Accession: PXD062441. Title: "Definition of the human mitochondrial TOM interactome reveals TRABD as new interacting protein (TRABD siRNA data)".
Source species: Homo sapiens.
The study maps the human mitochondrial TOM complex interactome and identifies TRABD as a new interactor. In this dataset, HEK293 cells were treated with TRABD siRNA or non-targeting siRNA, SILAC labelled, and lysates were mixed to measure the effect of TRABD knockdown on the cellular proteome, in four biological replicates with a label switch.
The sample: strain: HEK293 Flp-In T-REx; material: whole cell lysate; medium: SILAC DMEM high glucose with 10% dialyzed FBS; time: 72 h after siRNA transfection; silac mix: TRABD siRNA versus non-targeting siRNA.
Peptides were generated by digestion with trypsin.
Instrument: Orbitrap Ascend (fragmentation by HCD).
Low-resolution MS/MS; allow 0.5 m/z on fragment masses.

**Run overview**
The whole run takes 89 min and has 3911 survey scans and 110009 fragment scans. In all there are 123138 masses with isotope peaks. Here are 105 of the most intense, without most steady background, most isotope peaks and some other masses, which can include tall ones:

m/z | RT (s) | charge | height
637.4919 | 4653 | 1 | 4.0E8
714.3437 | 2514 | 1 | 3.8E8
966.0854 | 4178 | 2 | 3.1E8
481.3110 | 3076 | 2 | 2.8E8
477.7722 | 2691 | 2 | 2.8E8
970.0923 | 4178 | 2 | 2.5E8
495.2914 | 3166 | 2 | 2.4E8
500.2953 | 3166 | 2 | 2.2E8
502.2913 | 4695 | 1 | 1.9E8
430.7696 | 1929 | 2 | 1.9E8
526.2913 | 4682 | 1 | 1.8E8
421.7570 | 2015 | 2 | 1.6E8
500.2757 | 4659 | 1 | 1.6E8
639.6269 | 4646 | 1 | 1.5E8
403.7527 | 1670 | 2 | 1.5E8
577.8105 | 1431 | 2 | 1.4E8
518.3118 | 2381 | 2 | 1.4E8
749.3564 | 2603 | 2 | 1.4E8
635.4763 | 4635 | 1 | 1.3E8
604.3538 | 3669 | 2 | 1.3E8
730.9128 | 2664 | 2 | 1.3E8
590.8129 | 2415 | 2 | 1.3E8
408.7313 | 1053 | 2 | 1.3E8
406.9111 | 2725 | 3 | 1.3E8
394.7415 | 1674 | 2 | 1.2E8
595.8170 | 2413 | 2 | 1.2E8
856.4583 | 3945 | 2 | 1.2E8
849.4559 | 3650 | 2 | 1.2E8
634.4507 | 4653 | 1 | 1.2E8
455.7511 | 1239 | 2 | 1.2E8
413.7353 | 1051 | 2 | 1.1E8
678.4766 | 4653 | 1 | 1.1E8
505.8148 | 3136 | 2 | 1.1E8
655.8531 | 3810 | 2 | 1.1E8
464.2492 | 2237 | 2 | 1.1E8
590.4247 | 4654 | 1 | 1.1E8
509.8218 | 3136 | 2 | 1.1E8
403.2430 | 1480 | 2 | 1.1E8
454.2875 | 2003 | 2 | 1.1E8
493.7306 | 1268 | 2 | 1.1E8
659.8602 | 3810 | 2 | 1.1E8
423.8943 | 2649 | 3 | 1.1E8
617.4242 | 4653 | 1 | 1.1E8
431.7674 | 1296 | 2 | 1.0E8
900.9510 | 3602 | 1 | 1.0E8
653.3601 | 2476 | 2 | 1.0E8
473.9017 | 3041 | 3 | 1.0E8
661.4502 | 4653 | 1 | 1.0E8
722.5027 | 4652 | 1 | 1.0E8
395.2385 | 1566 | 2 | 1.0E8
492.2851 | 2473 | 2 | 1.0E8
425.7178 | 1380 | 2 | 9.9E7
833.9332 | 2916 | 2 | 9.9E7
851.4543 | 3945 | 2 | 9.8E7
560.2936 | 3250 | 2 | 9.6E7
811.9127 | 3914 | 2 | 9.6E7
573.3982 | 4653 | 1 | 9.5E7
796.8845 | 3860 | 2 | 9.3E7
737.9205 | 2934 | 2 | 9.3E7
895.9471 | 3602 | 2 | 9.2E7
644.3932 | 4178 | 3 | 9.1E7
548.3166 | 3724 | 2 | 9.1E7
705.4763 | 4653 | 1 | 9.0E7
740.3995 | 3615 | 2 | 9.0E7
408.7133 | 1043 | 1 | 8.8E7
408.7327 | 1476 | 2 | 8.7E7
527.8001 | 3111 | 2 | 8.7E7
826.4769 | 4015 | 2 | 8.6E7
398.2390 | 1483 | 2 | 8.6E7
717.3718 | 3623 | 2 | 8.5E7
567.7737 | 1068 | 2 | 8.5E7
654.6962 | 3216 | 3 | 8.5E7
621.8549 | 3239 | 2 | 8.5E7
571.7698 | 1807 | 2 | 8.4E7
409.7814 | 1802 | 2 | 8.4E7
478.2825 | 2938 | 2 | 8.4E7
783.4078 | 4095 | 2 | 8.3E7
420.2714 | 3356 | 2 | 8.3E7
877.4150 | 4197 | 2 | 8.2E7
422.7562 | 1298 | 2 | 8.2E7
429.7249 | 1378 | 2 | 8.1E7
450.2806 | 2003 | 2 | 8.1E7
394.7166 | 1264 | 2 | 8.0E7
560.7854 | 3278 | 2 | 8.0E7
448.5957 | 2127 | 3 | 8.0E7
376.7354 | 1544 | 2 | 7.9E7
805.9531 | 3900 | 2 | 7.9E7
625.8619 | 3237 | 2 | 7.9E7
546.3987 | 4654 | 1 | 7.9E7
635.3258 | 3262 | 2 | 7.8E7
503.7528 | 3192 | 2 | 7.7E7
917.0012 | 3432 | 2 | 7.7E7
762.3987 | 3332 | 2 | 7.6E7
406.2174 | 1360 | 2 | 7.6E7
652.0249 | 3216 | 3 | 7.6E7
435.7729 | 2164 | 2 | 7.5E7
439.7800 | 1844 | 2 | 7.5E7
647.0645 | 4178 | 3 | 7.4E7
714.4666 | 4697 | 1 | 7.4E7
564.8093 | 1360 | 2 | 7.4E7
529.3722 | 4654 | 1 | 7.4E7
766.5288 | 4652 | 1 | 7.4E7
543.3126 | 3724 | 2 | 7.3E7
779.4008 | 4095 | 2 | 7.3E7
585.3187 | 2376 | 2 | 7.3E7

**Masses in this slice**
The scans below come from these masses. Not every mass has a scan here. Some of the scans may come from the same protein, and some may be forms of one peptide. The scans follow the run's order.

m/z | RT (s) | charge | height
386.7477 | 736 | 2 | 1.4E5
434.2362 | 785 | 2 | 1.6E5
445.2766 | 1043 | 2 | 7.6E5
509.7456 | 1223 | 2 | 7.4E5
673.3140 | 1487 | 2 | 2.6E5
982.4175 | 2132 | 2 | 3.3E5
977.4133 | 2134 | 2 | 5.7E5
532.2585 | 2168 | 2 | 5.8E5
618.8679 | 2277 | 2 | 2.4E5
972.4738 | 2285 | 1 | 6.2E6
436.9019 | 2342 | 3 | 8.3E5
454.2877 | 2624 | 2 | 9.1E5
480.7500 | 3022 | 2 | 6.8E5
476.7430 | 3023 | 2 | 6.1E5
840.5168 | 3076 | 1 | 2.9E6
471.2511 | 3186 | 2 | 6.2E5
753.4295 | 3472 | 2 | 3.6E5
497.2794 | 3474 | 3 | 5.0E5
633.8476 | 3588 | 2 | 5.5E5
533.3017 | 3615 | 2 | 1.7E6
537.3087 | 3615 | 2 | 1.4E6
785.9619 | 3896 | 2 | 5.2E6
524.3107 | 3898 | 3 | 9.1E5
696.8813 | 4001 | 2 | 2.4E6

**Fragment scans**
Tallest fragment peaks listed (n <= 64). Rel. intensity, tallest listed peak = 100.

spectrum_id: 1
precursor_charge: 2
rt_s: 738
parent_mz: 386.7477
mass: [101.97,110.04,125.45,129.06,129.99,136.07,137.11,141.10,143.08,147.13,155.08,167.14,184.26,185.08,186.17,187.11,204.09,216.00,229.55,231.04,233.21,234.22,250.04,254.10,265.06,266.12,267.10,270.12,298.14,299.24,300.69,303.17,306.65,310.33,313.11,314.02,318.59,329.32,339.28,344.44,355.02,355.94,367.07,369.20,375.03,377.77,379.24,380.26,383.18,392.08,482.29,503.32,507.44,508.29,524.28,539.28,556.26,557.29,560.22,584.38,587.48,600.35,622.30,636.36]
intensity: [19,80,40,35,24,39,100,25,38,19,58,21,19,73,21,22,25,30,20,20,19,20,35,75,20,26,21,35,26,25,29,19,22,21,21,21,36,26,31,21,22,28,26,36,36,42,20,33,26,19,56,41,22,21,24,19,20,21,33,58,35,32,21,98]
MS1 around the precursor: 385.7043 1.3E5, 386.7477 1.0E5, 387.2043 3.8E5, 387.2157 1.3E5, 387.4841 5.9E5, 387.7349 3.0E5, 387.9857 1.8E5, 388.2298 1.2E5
Top candidate: K(+8.01)PGVIDK(+8.01)
Assignment confidence: confident, 99%
Not ruled out: none
Assigned peaks: {"155.08": "y1", "270.12": "y2", "383.18": "y3", "482.29": "y4", "539.28": "y5", "636.36": "y6", "234.22": "b2", "503.32": "b5", "137.11": "y1-18", "600.35": "b6-18", "377.77": "p-18(2+)"}

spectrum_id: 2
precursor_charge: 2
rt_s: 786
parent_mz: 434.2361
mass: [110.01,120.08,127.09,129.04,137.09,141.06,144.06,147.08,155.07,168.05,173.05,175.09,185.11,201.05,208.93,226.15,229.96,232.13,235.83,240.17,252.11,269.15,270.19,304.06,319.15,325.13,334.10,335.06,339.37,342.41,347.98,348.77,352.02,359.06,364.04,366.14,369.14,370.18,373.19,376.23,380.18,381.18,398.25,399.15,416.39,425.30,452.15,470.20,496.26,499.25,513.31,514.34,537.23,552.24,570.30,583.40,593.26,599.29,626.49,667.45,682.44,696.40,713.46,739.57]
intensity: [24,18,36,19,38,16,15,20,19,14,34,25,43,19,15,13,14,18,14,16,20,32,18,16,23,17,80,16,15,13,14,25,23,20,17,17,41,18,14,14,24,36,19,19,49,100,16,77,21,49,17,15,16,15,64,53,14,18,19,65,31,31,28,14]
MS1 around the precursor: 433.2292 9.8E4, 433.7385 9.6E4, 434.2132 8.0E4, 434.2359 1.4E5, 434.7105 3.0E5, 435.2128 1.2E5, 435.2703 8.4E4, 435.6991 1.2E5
Top candidate: LSPATENK(+8.01)
Assignment confidence: confident, 99%
Not ruled out: none
Assigned peaks: {"155.07": "y1", "269.15": "y2", "398.25": "y3", "499.25": "y4", "570.30": "y5", "667.45": "y6", "334.10": "y6(2+)", "201.05": "b2", "369.14": "b4", "470.20": "b5", "599.29": "b6", "713.46": "b7", "137.09": "y1-18", "252.11": "y2-17", "380.18": "y3-18", "452.15": "b5-18", "173.05": "a2", "425.30": "p-18(2+)"}

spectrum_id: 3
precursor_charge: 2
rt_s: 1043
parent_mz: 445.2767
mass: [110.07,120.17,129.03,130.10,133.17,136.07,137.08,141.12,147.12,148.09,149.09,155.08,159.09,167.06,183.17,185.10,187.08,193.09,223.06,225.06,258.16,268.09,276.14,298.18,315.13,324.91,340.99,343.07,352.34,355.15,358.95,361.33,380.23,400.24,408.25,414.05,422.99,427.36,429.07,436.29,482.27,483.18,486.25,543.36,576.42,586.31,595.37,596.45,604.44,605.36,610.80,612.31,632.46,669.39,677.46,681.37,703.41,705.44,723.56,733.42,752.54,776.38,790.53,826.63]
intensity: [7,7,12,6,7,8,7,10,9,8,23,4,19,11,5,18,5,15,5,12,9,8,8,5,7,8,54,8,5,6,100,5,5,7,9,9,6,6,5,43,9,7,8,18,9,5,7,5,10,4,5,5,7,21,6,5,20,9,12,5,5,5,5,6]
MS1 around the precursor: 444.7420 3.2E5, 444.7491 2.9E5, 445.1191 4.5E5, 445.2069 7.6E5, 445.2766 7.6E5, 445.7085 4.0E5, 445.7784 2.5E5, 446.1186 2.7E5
Top candidate: R(+10.01)QLPVTR(+10.01)
Assignment confidence: likely, 65%
Not ruled out: none
Assigned peaks: {"185.10": "y1", "482.27": "y4", "595.37": "y5", "298.18": "y5(2+)", "723.56": "y6", "408.25": "b3", "604.44": "b5", "705.44": "b6", "167.06": "y1-18", "268.09": "y2-18", "586.31": "b5-18", "380.23": "a3", "576.42": "a5", "677.46": "a6", "436.29": "p-18(2+)", "605.36": "b5 isotope"}

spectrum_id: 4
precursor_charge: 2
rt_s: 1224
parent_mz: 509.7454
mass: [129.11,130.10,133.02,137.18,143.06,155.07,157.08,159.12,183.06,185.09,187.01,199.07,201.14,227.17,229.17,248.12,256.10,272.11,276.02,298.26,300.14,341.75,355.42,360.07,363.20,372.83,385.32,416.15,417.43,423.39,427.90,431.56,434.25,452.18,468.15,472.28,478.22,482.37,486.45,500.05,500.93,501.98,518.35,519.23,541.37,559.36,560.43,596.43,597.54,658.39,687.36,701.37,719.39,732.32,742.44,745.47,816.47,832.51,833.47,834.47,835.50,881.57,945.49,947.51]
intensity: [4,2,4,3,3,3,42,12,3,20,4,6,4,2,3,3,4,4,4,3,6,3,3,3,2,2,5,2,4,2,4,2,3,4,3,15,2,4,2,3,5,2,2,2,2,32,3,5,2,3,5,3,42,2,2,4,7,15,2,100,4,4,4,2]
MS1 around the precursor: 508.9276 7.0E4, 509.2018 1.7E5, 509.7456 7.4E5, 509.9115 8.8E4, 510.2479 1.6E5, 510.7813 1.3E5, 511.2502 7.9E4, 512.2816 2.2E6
Top candidate: ALDC(+57.02)SSSIR(+10.01)
Assignment confidence: confident, 99%
Not ruled out: none
Assigned peaks: {"298.26": "y2", "385.32": "y3", "472.28": "y4", "559.36": "y5", "719.39": "y6", "834.47": "y7", "947.51": "y8", "300.14": "b3", "541.37": "y5-18", "701.37": "y6-18", "157.08": "a2", "272.11": "a3", "185.09": "y1 or b2", "560.43": "y5 isotope", "835.50": "y7 isotope"}

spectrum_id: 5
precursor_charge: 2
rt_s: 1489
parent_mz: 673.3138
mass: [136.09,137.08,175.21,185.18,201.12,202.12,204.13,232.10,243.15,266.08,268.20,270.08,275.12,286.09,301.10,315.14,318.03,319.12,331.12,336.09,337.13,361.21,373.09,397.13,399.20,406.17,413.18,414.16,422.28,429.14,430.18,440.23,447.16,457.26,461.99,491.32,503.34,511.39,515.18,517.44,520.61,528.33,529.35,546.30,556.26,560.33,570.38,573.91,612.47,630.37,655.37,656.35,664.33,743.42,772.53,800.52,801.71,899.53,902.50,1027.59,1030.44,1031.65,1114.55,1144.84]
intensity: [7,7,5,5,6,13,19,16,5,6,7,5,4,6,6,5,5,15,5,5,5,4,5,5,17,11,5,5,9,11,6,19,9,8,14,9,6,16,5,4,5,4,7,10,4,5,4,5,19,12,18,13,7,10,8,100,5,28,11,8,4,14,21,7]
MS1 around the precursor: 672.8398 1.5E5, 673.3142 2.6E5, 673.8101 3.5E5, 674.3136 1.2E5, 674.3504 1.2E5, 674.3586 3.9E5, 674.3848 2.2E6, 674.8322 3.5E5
Top candidate: C(+57.02)ASQVGMTAPGTR(+10.01)
Assignment confidence: confident, 99%
Not ruled out: none
Assigned peaks: {"185.18": "y1", "286.09": "y2", "440.23": "y4", "511.39": "y5", "612.47": "y6", "743.42": "y7", "800.52": "y8", "899.53": "y9", "1027.59": "y10", "1114.55": "y11", "232.10": "b2", "319.12": "b3", "447.16": "b4", "546.30": "b5", "268.20": "y2-18", "422.28": "y4-18", "301.10": "b3-18", "429.14": "b4-18", "528.33": "b5-18", "529.35": "b5-17", "204.13": "a2", "664.33": "p-18(2+)", "801.71": "y8 isotope"}

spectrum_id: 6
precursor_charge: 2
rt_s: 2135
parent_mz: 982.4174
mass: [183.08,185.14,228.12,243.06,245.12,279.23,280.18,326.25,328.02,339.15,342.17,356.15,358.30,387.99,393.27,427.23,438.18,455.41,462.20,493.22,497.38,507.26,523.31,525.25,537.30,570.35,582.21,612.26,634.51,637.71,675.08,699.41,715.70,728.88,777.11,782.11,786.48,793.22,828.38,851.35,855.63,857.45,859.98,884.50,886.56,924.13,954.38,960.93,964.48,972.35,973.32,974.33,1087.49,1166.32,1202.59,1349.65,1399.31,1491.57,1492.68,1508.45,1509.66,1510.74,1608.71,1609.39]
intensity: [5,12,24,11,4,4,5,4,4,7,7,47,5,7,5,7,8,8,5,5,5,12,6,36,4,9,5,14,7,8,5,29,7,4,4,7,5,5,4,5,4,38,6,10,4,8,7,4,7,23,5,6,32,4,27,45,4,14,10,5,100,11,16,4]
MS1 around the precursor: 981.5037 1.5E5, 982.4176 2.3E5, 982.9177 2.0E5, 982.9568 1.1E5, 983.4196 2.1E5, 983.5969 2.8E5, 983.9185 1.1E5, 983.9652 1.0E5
Top candidate: LNQVC(+57.02)FDDDGTSSPQDR(+10.01)
Assignment confidence: confident, 99%
Not ruled out: none
Assigned peaks: {"185.14": "y1", "525.25": "y4", "612.26": "y5", "699.41": "y6", "857.45": "y8", "972.35": "y9", "1087.49": "y10", "1202.59": "y11", "1349.65": "y12", "1509.66": "y13", "1608.71": "y14", "228.12": "b2", "356.15": "b3", "455.41": "b4", "507.26": "y4-18", "954.38": "y9-18", "1491.57": "y13-18", "339.15": "b3-17", "438.18": "b4-17", "427.23": "a4", "964.48": "a8", "973.32": "y9 isotope", "1492.68": "y13-18 isotope", "1510.74": "y13 isotope"}

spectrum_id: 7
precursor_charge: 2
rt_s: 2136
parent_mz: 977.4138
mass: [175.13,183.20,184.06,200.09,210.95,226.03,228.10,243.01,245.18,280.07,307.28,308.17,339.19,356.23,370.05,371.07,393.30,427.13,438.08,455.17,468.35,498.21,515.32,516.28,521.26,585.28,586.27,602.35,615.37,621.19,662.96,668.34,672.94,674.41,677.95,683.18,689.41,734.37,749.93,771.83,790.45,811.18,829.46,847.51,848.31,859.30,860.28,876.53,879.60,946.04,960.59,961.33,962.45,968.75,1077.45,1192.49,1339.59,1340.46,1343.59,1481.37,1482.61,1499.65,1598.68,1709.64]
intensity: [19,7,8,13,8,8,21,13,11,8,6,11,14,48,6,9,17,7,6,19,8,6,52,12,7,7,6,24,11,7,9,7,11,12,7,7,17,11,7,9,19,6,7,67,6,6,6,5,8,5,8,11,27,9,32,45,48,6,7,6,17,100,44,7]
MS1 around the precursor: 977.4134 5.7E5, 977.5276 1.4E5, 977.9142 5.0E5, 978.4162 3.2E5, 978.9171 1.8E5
Compared with scan 6, this peptide measures about 10.01 Da lighter. Shared peaks include that scan's b2, b3 and b4. Moved by the same mass: scan 6's y1 to 175.13, y4 to 515.32, y5 to 602.35, y6 to 689.41, y8 to 847.51.
Top candidate: LNQVC(+57.02)FDDDGTSSPQDR
Assignment confidence: confident, 99%
Not ruled out: none
Assigned peaks: {"175.13": "y1", "515.32": "y4", "602.35": "y5", "689.41": "y6", "790.45": "y7", "847.51": "y8", "962.45": "y9", "1077.45": "y10", "1192.49": "y11", "1339.59": "y12", "1499.65": "y13", "1598.68": "y14", "228.10": "b2", "356.23": "b3", "455.17": "b4", "615.37": "b5", "498.21": "y4-17", "585.28": "y5-17", "829.46": "y8-18", "1482.61": "y13-17", "1709.64": "y15-17", "339.19": "b3-17", "859.30": "b7-18", "860.28": "b7-17", "200.09": "a2", "734.37": "a6", "968.75": "p-18(2+)", "516.28": "y4 isotope", "1340.46": "y12 isotope"}

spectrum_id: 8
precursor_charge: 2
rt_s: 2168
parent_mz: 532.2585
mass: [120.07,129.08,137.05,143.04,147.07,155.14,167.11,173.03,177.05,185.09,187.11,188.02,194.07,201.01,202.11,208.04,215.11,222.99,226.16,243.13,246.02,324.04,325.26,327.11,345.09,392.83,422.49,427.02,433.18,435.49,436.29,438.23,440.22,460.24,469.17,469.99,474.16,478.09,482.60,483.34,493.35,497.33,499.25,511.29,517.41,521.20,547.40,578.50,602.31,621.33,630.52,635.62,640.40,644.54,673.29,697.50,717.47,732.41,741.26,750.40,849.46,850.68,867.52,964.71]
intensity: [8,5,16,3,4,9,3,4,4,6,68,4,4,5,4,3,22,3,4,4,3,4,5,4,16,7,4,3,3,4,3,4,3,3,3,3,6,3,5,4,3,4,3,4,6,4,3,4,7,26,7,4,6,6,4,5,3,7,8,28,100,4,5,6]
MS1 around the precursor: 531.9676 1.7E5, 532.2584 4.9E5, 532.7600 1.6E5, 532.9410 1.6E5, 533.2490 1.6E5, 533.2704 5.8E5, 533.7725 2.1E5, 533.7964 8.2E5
Top candidate: TIVEFEC(+57.02)R(+10.01)
Assignment confidence: confident, 99%
Not ruled out: none
Assigned peaks: {"185.09": "y1", "345.09": "y2", "474.16": "y3", "621.33": "y4", "750.40": "y5", "849.46": "y6", "215.11": "b2", "167.11": "y1-18", "327.11": "y2-18", "187.11": "a2", "120.07": "Imm-F"}

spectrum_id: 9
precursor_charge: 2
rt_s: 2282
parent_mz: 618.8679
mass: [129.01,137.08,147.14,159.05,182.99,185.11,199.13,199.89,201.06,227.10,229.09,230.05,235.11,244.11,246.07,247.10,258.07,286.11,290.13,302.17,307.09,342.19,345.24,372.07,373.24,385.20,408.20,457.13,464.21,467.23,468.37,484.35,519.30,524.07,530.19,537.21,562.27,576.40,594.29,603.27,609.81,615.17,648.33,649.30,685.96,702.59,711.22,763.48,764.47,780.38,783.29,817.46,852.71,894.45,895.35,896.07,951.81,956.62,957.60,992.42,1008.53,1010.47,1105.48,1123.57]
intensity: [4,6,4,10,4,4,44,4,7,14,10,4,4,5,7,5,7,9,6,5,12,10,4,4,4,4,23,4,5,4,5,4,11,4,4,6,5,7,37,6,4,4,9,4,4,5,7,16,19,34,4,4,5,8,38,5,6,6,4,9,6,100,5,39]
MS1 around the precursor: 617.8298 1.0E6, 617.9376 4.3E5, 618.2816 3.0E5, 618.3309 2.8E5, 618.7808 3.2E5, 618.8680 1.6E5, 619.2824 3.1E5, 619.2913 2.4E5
Top candidate: none found

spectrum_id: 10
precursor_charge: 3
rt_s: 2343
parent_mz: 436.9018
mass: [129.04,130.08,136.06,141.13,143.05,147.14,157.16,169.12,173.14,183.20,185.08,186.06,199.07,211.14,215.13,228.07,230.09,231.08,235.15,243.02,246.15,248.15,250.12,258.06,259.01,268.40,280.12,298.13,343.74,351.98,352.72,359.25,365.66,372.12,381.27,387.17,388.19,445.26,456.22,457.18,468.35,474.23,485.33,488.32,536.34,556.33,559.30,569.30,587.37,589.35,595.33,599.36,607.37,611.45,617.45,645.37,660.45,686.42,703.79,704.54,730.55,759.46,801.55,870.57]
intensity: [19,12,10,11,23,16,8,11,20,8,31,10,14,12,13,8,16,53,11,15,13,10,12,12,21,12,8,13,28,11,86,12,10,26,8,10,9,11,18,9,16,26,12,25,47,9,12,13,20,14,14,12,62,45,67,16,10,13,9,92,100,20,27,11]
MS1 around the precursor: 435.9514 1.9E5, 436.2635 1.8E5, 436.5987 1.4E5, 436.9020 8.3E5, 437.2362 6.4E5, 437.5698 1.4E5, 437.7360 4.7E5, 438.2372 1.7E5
Top candidate: QFESLPATHIR(+10.01)
Assignment confidence: confident, 99%
Not ruled out: none
Assigned peaks: {"185.08": "y1", "298.13": "y2", "536.34": "y4", "607.37": "y5", "704.54": "y6", "352.72": "y6(2+)", "351.98": "b6(2+)", "474.23": "b4-18", "248.15": "a2", "387.17": "b7(2+) or b3-18"}

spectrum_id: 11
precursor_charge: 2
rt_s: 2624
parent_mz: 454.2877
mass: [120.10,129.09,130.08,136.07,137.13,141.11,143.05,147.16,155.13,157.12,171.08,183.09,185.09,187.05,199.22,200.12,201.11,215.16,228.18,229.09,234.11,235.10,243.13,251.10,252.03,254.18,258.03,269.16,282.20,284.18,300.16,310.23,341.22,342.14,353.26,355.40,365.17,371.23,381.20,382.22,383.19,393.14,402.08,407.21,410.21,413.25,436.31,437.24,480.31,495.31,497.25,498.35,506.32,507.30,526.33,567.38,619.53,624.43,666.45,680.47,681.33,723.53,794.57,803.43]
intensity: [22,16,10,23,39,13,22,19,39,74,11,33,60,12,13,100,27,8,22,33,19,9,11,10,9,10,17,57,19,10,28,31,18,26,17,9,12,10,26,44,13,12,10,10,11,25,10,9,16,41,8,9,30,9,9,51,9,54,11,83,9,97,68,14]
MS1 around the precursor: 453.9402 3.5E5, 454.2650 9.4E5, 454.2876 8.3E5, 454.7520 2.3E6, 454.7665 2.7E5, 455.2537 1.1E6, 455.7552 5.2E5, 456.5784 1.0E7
Top candidate: LAVEILNK(+8.01)
Assignment confidence: confident, 99%
Not ruled out: none
Assigned peaks: {"155.13": "y1", "269.16": "y2", "382.22": "y3", "495.31": "y4", "624.43": "y5", "723.53": "y6", "794.57": "y7", "185.09": "b2", "284.18": "b3", "413.25": "b4", "526.33": "b5", "137.13": "y1-18", "157.12": "a2", "383.19": "y3 isotope"}

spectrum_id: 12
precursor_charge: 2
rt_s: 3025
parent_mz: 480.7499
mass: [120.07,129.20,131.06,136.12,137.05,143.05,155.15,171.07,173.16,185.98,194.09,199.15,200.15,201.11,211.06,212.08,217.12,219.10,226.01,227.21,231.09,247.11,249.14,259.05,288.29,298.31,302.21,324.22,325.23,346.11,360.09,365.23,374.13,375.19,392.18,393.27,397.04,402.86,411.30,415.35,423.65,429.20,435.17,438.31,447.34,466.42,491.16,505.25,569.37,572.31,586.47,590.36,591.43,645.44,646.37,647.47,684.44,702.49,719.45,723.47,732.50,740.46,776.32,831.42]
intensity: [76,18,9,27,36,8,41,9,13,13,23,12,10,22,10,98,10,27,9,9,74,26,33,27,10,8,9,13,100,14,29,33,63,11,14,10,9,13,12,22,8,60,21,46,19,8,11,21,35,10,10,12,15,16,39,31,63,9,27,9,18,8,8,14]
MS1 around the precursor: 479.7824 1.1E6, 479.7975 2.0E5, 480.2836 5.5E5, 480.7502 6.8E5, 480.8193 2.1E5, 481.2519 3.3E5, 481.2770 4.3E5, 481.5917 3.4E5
Top candidate: EFDMILGK(+8.01)
Assignment confidence: confident, 99%
Not ruled out: none
Assigned peaks: {"155.15": "y1", "212.08": "y2", "325.23": "y3", "438.31": "y4", "569.37": "y5", "684.44": "y6", "831.42": "y7", "392.18": "b3", "137.05": "y1-18", "259.05": "b2-18", "374.13": "b3-18", "505.25": "b4-18", "249.14": "a2", "120.07": "Imm-F", "375.19": "b3-18 isotope"}

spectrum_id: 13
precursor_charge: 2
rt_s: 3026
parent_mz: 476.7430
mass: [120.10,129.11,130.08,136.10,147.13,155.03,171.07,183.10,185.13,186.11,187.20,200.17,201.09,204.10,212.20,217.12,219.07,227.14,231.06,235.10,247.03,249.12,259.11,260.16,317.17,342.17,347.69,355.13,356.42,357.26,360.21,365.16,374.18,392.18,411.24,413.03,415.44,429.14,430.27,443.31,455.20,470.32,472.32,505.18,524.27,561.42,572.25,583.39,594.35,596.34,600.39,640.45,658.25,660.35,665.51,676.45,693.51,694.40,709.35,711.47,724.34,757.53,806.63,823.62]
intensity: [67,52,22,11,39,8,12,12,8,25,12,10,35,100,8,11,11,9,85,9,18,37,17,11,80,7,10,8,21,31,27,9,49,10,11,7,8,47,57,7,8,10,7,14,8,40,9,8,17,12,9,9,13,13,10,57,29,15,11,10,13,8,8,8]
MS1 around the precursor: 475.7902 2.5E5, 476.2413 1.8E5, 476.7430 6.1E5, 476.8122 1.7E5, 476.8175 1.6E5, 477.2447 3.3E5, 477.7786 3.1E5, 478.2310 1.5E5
Relative to scan 12, the neutral mass is about 8.01 Da lighter. Recurring here: that scan's b3. Shifted by that mass: scan 12's y1 to 147.13, y2 to 204.10, y3 to 317.17, y4 to 430.27, y5 to 561.42.
Top candidate: EFDMILGK
Assignment confidence: confident, 99%
Not ruled out: none
Assigned peaks: {"147.13": "y1", "204.10": "y2", "317.17": "y3", "430.27": "y4", "561.42": "y5", "676.45": "y6", "823.62": "y7", "392.18": "b3", "129.11": "y1-18", "186.11": "y2-18", "259.11": "b2-18", "374.18": "b3-18", "505.18": "b4-18", "249.12": "a2", "120.10": "Imm-F"}

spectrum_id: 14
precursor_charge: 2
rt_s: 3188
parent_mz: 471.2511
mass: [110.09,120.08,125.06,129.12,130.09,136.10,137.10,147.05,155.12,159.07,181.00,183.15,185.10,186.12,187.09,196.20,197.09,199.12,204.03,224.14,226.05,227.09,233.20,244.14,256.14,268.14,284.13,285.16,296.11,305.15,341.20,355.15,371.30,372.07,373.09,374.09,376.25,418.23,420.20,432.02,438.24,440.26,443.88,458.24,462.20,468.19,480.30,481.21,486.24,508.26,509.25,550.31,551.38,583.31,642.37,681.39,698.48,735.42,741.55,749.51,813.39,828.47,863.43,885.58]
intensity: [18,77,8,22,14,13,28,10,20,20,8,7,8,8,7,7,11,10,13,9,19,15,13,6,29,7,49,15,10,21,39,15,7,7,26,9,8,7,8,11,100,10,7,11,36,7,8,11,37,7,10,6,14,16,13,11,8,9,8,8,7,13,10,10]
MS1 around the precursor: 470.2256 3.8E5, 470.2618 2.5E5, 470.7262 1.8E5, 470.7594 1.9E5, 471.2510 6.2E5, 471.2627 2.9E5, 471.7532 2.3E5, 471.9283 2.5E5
Top candidate: QDFLPWK(+8.01)
Assignment confidence: confident, 99%
Not ruled out: none
Assigned peaks: {"155.12": "y1", "341.20": "y2", "438.24": "y3", "551.38": "y4", "698.48": "y5", "813.39": "y6", "244.14": "b2", "137.10": "y1-18", "420.20": "y3-18", "681.39": "y5-17", "226.05": "b2-18", "373.09": "b3-18", "486.24": "b4-18", "583.31": "b5-18", "462.20": "p-18(2+)", "120.08": "Imm-F", "159.07": "Imm-W"}

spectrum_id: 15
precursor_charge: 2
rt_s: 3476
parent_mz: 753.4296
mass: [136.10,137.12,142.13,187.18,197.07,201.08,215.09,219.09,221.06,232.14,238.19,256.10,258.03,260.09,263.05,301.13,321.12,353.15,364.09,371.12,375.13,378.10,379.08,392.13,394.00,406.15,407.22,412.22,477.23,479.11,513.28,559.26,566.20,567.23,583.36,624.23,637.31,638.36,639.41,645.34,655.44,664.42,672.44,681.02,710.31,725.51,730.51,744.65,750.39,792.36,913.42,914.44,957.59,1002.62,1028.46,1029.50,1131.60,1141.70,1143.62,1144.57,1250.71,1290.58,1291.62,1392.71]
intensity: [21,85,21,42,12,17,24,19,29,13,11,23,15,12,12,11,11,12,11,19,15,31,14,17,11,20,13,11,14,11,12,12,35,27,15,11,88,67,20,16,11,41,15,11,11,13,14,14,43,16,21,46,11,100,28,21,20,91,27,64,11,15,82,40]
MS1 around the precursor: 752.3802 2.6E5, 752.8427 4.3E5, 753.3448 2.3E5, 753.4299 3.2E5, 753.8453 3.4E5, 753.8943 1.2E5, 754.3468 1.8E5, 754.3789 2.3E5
Top candidate: DLK(+8.01)PSNIFLVDTK(+8.01)
Assignment confidence: confident, 99%
Not ruled out: none
Assigned peaks: {"256.10": "y2", "371.12": "y3", "583.36": "y5", "730.51": "y6", "957.59": "y8", "1141.70": "y10", "1250.71": "b11", "137.12": "y1-18", "238.19": "y2-18", "353.15": "y3-18", "645.34": "b6-18", "201.08": "a2", "744.65": "p-18(2+)"}

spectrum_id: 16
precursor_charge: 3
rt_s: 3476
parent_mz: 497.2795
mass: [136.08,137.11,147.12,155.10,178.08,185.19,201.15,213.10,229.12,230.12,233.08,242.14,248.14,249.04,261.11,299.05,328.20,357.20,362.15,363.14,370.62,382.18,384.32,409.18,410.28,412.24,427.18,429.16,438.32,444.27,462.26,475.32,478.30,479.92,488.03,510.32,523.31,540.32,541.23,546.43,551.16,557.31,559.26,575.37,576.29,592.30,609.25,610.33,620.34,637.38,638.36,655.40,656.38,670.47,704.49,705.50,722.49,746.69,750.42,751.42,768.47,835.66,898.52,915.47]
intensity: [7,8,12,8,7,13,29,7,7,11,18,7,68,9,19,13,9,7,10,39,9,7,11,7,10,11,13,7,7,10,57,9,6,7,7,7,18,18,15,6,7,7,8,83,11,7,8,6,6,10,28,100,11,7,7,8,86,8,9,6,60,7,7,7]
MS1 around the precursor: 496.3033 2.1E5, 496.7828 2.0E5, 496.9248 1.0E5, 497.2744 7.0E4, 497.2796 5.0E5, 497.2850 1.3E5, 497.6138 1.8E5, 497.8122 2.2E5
Top candidate: DLKPSNIFLVDTK
Assignment confidence: confident, 99%
Not ruled out: none
Assigned peaks: {"147.12": "y1", "248.14": "y2", "363.14": "y3", "462.26": "y4", "575.37": "y5", "722.49": "y6", "362.15": "y6(2+)", "475.32": "y8(2+)", "229.12": "b2", "357.20": "b3", "655.40": "b6", "328.20": "b6(2+)", "768.47": "b7", "915.47": "b8", "230.12": "y2-18", "444.27": "y4-18", "557.31": "y5-18", "523.31": "b5-18", "637.38": "b6-18", "638.36": "b6-17", "750.42": "b7-18", "898.52": "b8-17", "201.15": "a2", "576.29": "y5 isotope", "656.38": "b6 isotope"}

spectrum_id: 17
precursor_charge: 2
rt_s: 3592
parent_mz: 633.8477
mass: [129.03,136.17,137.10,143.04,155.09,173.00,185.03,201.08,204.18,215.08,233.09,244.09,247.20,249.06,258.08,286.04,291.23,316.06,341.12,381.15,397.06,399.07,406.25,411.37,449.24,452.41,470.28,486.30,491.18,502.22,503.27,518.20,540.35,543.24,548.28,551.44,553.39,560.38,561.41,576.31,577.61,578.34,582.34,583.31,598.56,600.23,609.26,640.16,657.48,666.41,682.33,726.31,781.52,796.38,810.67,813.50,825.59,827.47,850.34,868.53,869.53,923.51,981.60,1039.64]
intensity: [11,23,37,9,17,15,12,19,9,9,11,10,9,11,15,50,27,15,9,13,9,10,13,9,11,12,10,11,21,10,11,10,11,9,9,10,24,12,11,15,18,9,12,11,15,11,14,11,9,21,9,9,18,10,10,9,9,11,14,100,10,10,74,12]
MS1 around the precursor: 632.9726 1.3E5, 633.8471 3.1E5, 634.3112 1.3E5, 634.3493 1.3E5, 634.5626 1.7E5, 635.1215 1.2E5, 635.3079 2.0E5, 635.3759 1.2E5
Top candidate: DGIISDIFDK(+8.01)K(+8.01)
Assignment confidence: confident, 99%
Not ruled out: none
Assigned peaks: {"291.23": "y2", "406.25": "y3", "553.39": "y4", "666.41": "y5", "781.52": "y6", "868.53": "y7", "981.60": "y8", "576.31": "y10(2+)", "173.00": "b2", "286.04": "b3", "486.30": "b5", "137.10": "y1-18", "381.15": "b4-18", "258.08": "a3", "155.09": "y1 or b2-18", "869.53": "y7 isotope"}

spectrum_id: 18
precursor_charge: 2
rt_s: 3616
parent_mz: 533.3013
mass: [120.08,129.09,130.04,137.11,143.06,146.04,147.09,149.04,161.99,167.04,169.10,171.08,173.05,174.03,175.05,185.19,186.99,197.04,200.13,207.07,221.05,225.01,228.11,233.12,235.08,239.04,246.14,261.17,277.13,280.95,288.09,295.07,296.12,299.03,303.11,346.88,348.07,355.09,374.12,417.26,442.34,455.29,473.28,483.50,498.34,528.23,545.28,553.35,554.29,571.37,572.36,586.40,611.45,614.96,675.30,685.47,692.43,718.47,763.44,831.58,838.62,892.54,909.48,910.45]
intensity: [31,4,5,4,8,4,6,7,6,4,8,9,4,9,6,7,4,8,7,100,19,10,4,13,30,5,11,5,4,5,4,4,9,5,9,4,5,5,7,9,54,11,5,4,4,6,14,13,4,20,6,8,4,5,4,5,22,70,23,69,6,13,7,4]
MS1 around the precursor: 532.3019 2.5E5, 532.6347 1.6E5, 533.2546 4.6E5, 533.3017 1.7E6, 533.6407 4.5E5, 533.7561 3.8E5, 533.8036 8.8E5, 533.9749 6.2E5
Top candidate: SFLFEPVVK
Assignment confidence: confident, 99%
Not ruled out: none
Assigned peaks: {"147.09": "y1", "246.14": "y2", "442.34": "y4", "571.37": "y5", "718.47": "y6", "831.58": "y7", "235.08": "b2", "129.09": "y1-18", "130.04": "y1-17", "228.11": "y2-18", "553.35": "y5-18", "207.07": "a2", "120.08": "Imm-F", "572.36": "y5 isotope"}

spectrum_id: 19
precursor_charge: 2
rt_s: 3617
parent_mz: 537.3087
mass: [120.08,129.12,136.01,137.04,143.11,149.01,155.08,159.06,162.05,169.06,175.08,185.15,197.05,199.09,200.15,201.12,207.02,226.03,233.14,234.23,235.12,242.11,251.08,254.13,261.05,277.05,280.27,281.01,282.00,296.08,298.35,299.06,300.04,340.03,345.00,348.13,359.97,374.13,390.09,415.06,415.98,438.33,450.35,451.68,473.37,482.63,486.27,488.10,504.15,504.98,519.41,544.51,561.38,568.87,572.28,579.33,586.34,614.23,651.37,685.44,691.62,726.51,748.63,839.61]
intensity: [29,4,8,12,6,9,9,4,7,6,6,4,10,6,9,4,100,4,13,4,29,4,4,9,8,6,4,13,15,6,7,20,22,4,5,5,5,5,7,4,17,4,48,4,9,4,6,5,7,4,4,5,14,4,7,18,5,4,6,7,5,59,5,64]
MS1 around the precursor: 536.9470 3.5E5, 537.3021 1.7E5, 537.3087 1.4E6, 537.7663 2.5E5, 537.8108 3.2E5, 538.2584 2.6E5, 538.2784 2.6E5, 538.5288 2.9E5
Compared with scan 18, the neutral mass is about 8.01 Da heavier. The peaks in common include that scan's b2. Moved by the same mass: scan 18's y1 to 155.08, y2 to 254.13, y4 to 450.35, y5 to 579.33, y6 to 726.51.
Top candidate: SFLFEPVVK(+8.01)
Assignment confidence: confident, 99%
Not ruled out: none
Assigned peaks: {"155.08": "y1", "254.13": "y2", "450.35": "y4", "579.33": "y5", "726.51": "y6", "839.61": "y7", "235.12": "b2", "348.13": "b3", "137.04": "y1-18", "561.38": "y5-18", "207.02": "a2", "120.08": "Imm-F"}

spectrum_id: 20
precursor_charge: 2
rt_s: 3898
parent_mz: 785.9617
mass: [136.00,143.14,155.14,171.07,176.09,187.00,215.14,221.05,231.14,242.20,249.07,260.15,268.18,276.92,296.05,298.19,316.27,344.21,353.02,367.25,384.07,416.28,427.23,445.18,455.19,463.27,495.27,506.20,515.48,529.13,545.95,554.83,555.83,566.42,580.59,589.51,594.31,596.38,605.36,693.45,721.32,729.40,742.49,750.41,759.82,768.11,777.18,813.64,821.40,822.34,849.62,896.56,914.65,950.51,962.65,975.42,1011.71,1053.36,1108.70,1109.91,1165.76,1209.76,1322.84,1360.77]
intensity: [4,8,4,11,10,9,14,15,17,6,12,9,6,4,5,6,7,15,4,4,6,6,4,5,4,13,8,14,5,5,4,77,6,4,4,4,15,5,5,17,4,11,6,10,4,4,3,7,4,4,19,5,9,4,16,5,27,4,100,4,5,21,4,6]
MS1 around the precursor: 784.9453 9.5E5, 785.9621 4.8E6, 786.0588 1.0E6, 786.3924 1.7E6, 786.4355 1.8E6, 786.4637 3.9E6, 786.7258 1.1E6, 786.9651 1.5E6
Top candidate: FTITPPTAQVVGVLK
Assignment confidence: confident, 99%
Not ruled out: none
Assigned peaks: {"260.15": "y2", "416.28": "y4", "515.48": "y5", "742.49": "y7", "813.64": "y8", "914.65": "y9", "1011.71": "y10", "506.20": "y10(2+)", "1108.70": "y11", "554.83": "y11(2+)", "1209.76": "y12", "605.36": "y12(2+)", "1322.84": "y13", "249.07": "b2", "463.27": "b4", "242.20": "y2-18", "896.56": "y9-18", "231.14": "b2-18", "344.21": "b3-18", "445.18": "b4-18", "221.05": "a2", "777.18": "p-18(2+)"}

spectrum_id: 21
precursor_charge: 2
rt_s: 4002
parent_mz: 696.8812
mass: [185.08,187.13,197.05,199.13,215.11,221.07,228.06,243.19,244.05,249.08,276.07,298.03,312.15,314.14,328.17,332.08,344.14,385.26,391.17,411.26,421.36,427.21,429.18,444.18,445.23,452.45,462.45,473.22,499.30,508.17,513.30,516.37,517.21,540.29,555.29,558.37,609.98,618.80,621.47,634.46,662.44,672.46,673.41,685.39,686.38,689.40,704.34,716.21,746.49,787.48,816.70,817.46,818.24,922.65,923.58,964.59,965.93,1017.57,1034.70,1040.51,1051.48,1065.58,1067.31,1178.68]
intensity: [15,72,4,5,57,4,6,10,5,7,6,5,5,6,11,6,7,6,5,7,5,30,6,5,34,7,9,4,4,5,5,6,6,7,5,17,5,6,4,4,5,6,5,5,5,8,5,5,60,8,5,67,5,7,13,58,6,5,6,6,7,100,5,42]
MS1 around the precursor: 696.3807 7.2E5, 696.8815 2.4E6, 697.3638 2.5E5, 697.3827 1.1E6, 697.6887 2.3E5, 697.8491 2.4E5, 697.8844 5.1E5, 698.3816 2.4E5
Top candidate: TLITFAGMIPYR(+10.01)
Assignment confidence: confident, 99%
Not ruled out: none
Assigned peaks: {"185.08": "y1", "445.23": "y3", "689.40": "y5", "746.49": "y6", "817.46": "y7", "964.59": "y8", "1065.58": "y9", "1178.68": "y10", "215.11": "b2", "328.17": "b3", "429.18": "b4", "704.34": "b7", "427.21": "y3-18", "540.29": "y4-18", "672.46": "y5-17", "411.26": "b4-18", "187.13": "a2", "1017.57": "a10", "558.37": "y4 or b5-18"}

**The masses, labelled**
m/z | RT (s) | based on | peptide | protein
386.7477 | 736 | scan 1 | K(+8.01)PGVIDK(+8.01) | NUP93
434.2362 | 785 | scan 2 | LSPATENK(+8.01) | NUP93
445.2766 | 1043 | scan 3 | R(+10.01)QLPVTR(+10.01) (uncertain) | CAPZA1 (or a close relative), if the peptide is right
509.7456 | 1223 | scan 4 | ALDC(+57.02)SSSIR(+10.01) | MTA2
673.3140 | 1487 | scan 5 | C(+57.02)ASQVGMTAPGTR(+10.01) | CNN2
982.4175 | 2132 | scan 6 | LNQVC(+57.02)FDDDGTSSPQDR(+10.01) | NUP93
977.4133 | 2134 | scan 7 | LNQVC(+57.02)FDDDGTSSPQDR | NUP93
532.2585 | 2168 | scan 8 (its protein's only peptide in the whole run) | TIVEFEC(+57.02)R(+10.01) | CZIB (rests on one peptide)
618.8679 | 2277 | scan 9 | unlabelled | -
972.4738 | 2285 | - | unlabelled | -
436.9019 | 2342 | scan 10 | QFESLPATHIR(+10.01) | MTA2
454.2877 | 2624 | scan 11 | LAVEILNK(+8.01) | EIF2AK2
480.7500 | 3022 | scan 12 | EFDMILGK(+8.01) | NUP93
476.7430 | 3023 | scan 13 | EFDMILGK | NUP93
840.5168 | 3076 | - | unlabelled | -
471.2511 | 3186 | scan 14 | QDFLPWK(+8.01) | MTA2 (or a close relative)
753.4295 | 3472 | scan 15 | DLK(+8.01)PSNIFLVDTK(+8.01) | EIF2AK2
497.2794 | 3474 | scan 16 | DLKPSNIFLVDTK | EIF2AK2
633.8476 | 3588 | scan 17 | DGIISDIFDK(+8.01)K(+8.01) | EIF2AK2
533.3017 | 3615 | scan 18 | SFLFEPVVK | PPP4R3A
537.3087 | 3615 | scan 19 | SFLFEPVVK(+8.01) | PPP4R3A
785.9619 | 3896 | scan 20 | FTITPPTAQVVGVLK | CAPZA1
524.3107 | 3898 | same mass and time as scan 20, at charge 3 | FTITPPTAQVVGVLK | CAPZA1
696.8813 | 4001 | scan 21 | TLITFAGMIPYR(+10.01) | NUP93

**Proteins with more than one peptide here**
- Scans 1, 2, 6, 7, 12, 13 and 21: 5 peptides of Nuclear pore complex protein Nup93 (NUP93, Q8N1F7). These scans cover residues 363-370, 418-434, 579-586, 594-600 and 791-802 of its 819 residues.
- Scans 4, 10 and 14: 3 peptides of Metastasis-associated protein MTA2 (MTA2, O94776). These scans cover residues 93-103, 206-214 and 292-298 of its 668 residues. 1 of the peptides could also come from a close relative.
- Scans 11, 15, 16 and 17: 3 peptides of Interferon-induced, double-stranded RNA-activated protein kinase (EIF2AK2, P19525). These scans cover residues 70-77, 414-426 and 500-510 of its 551 residues.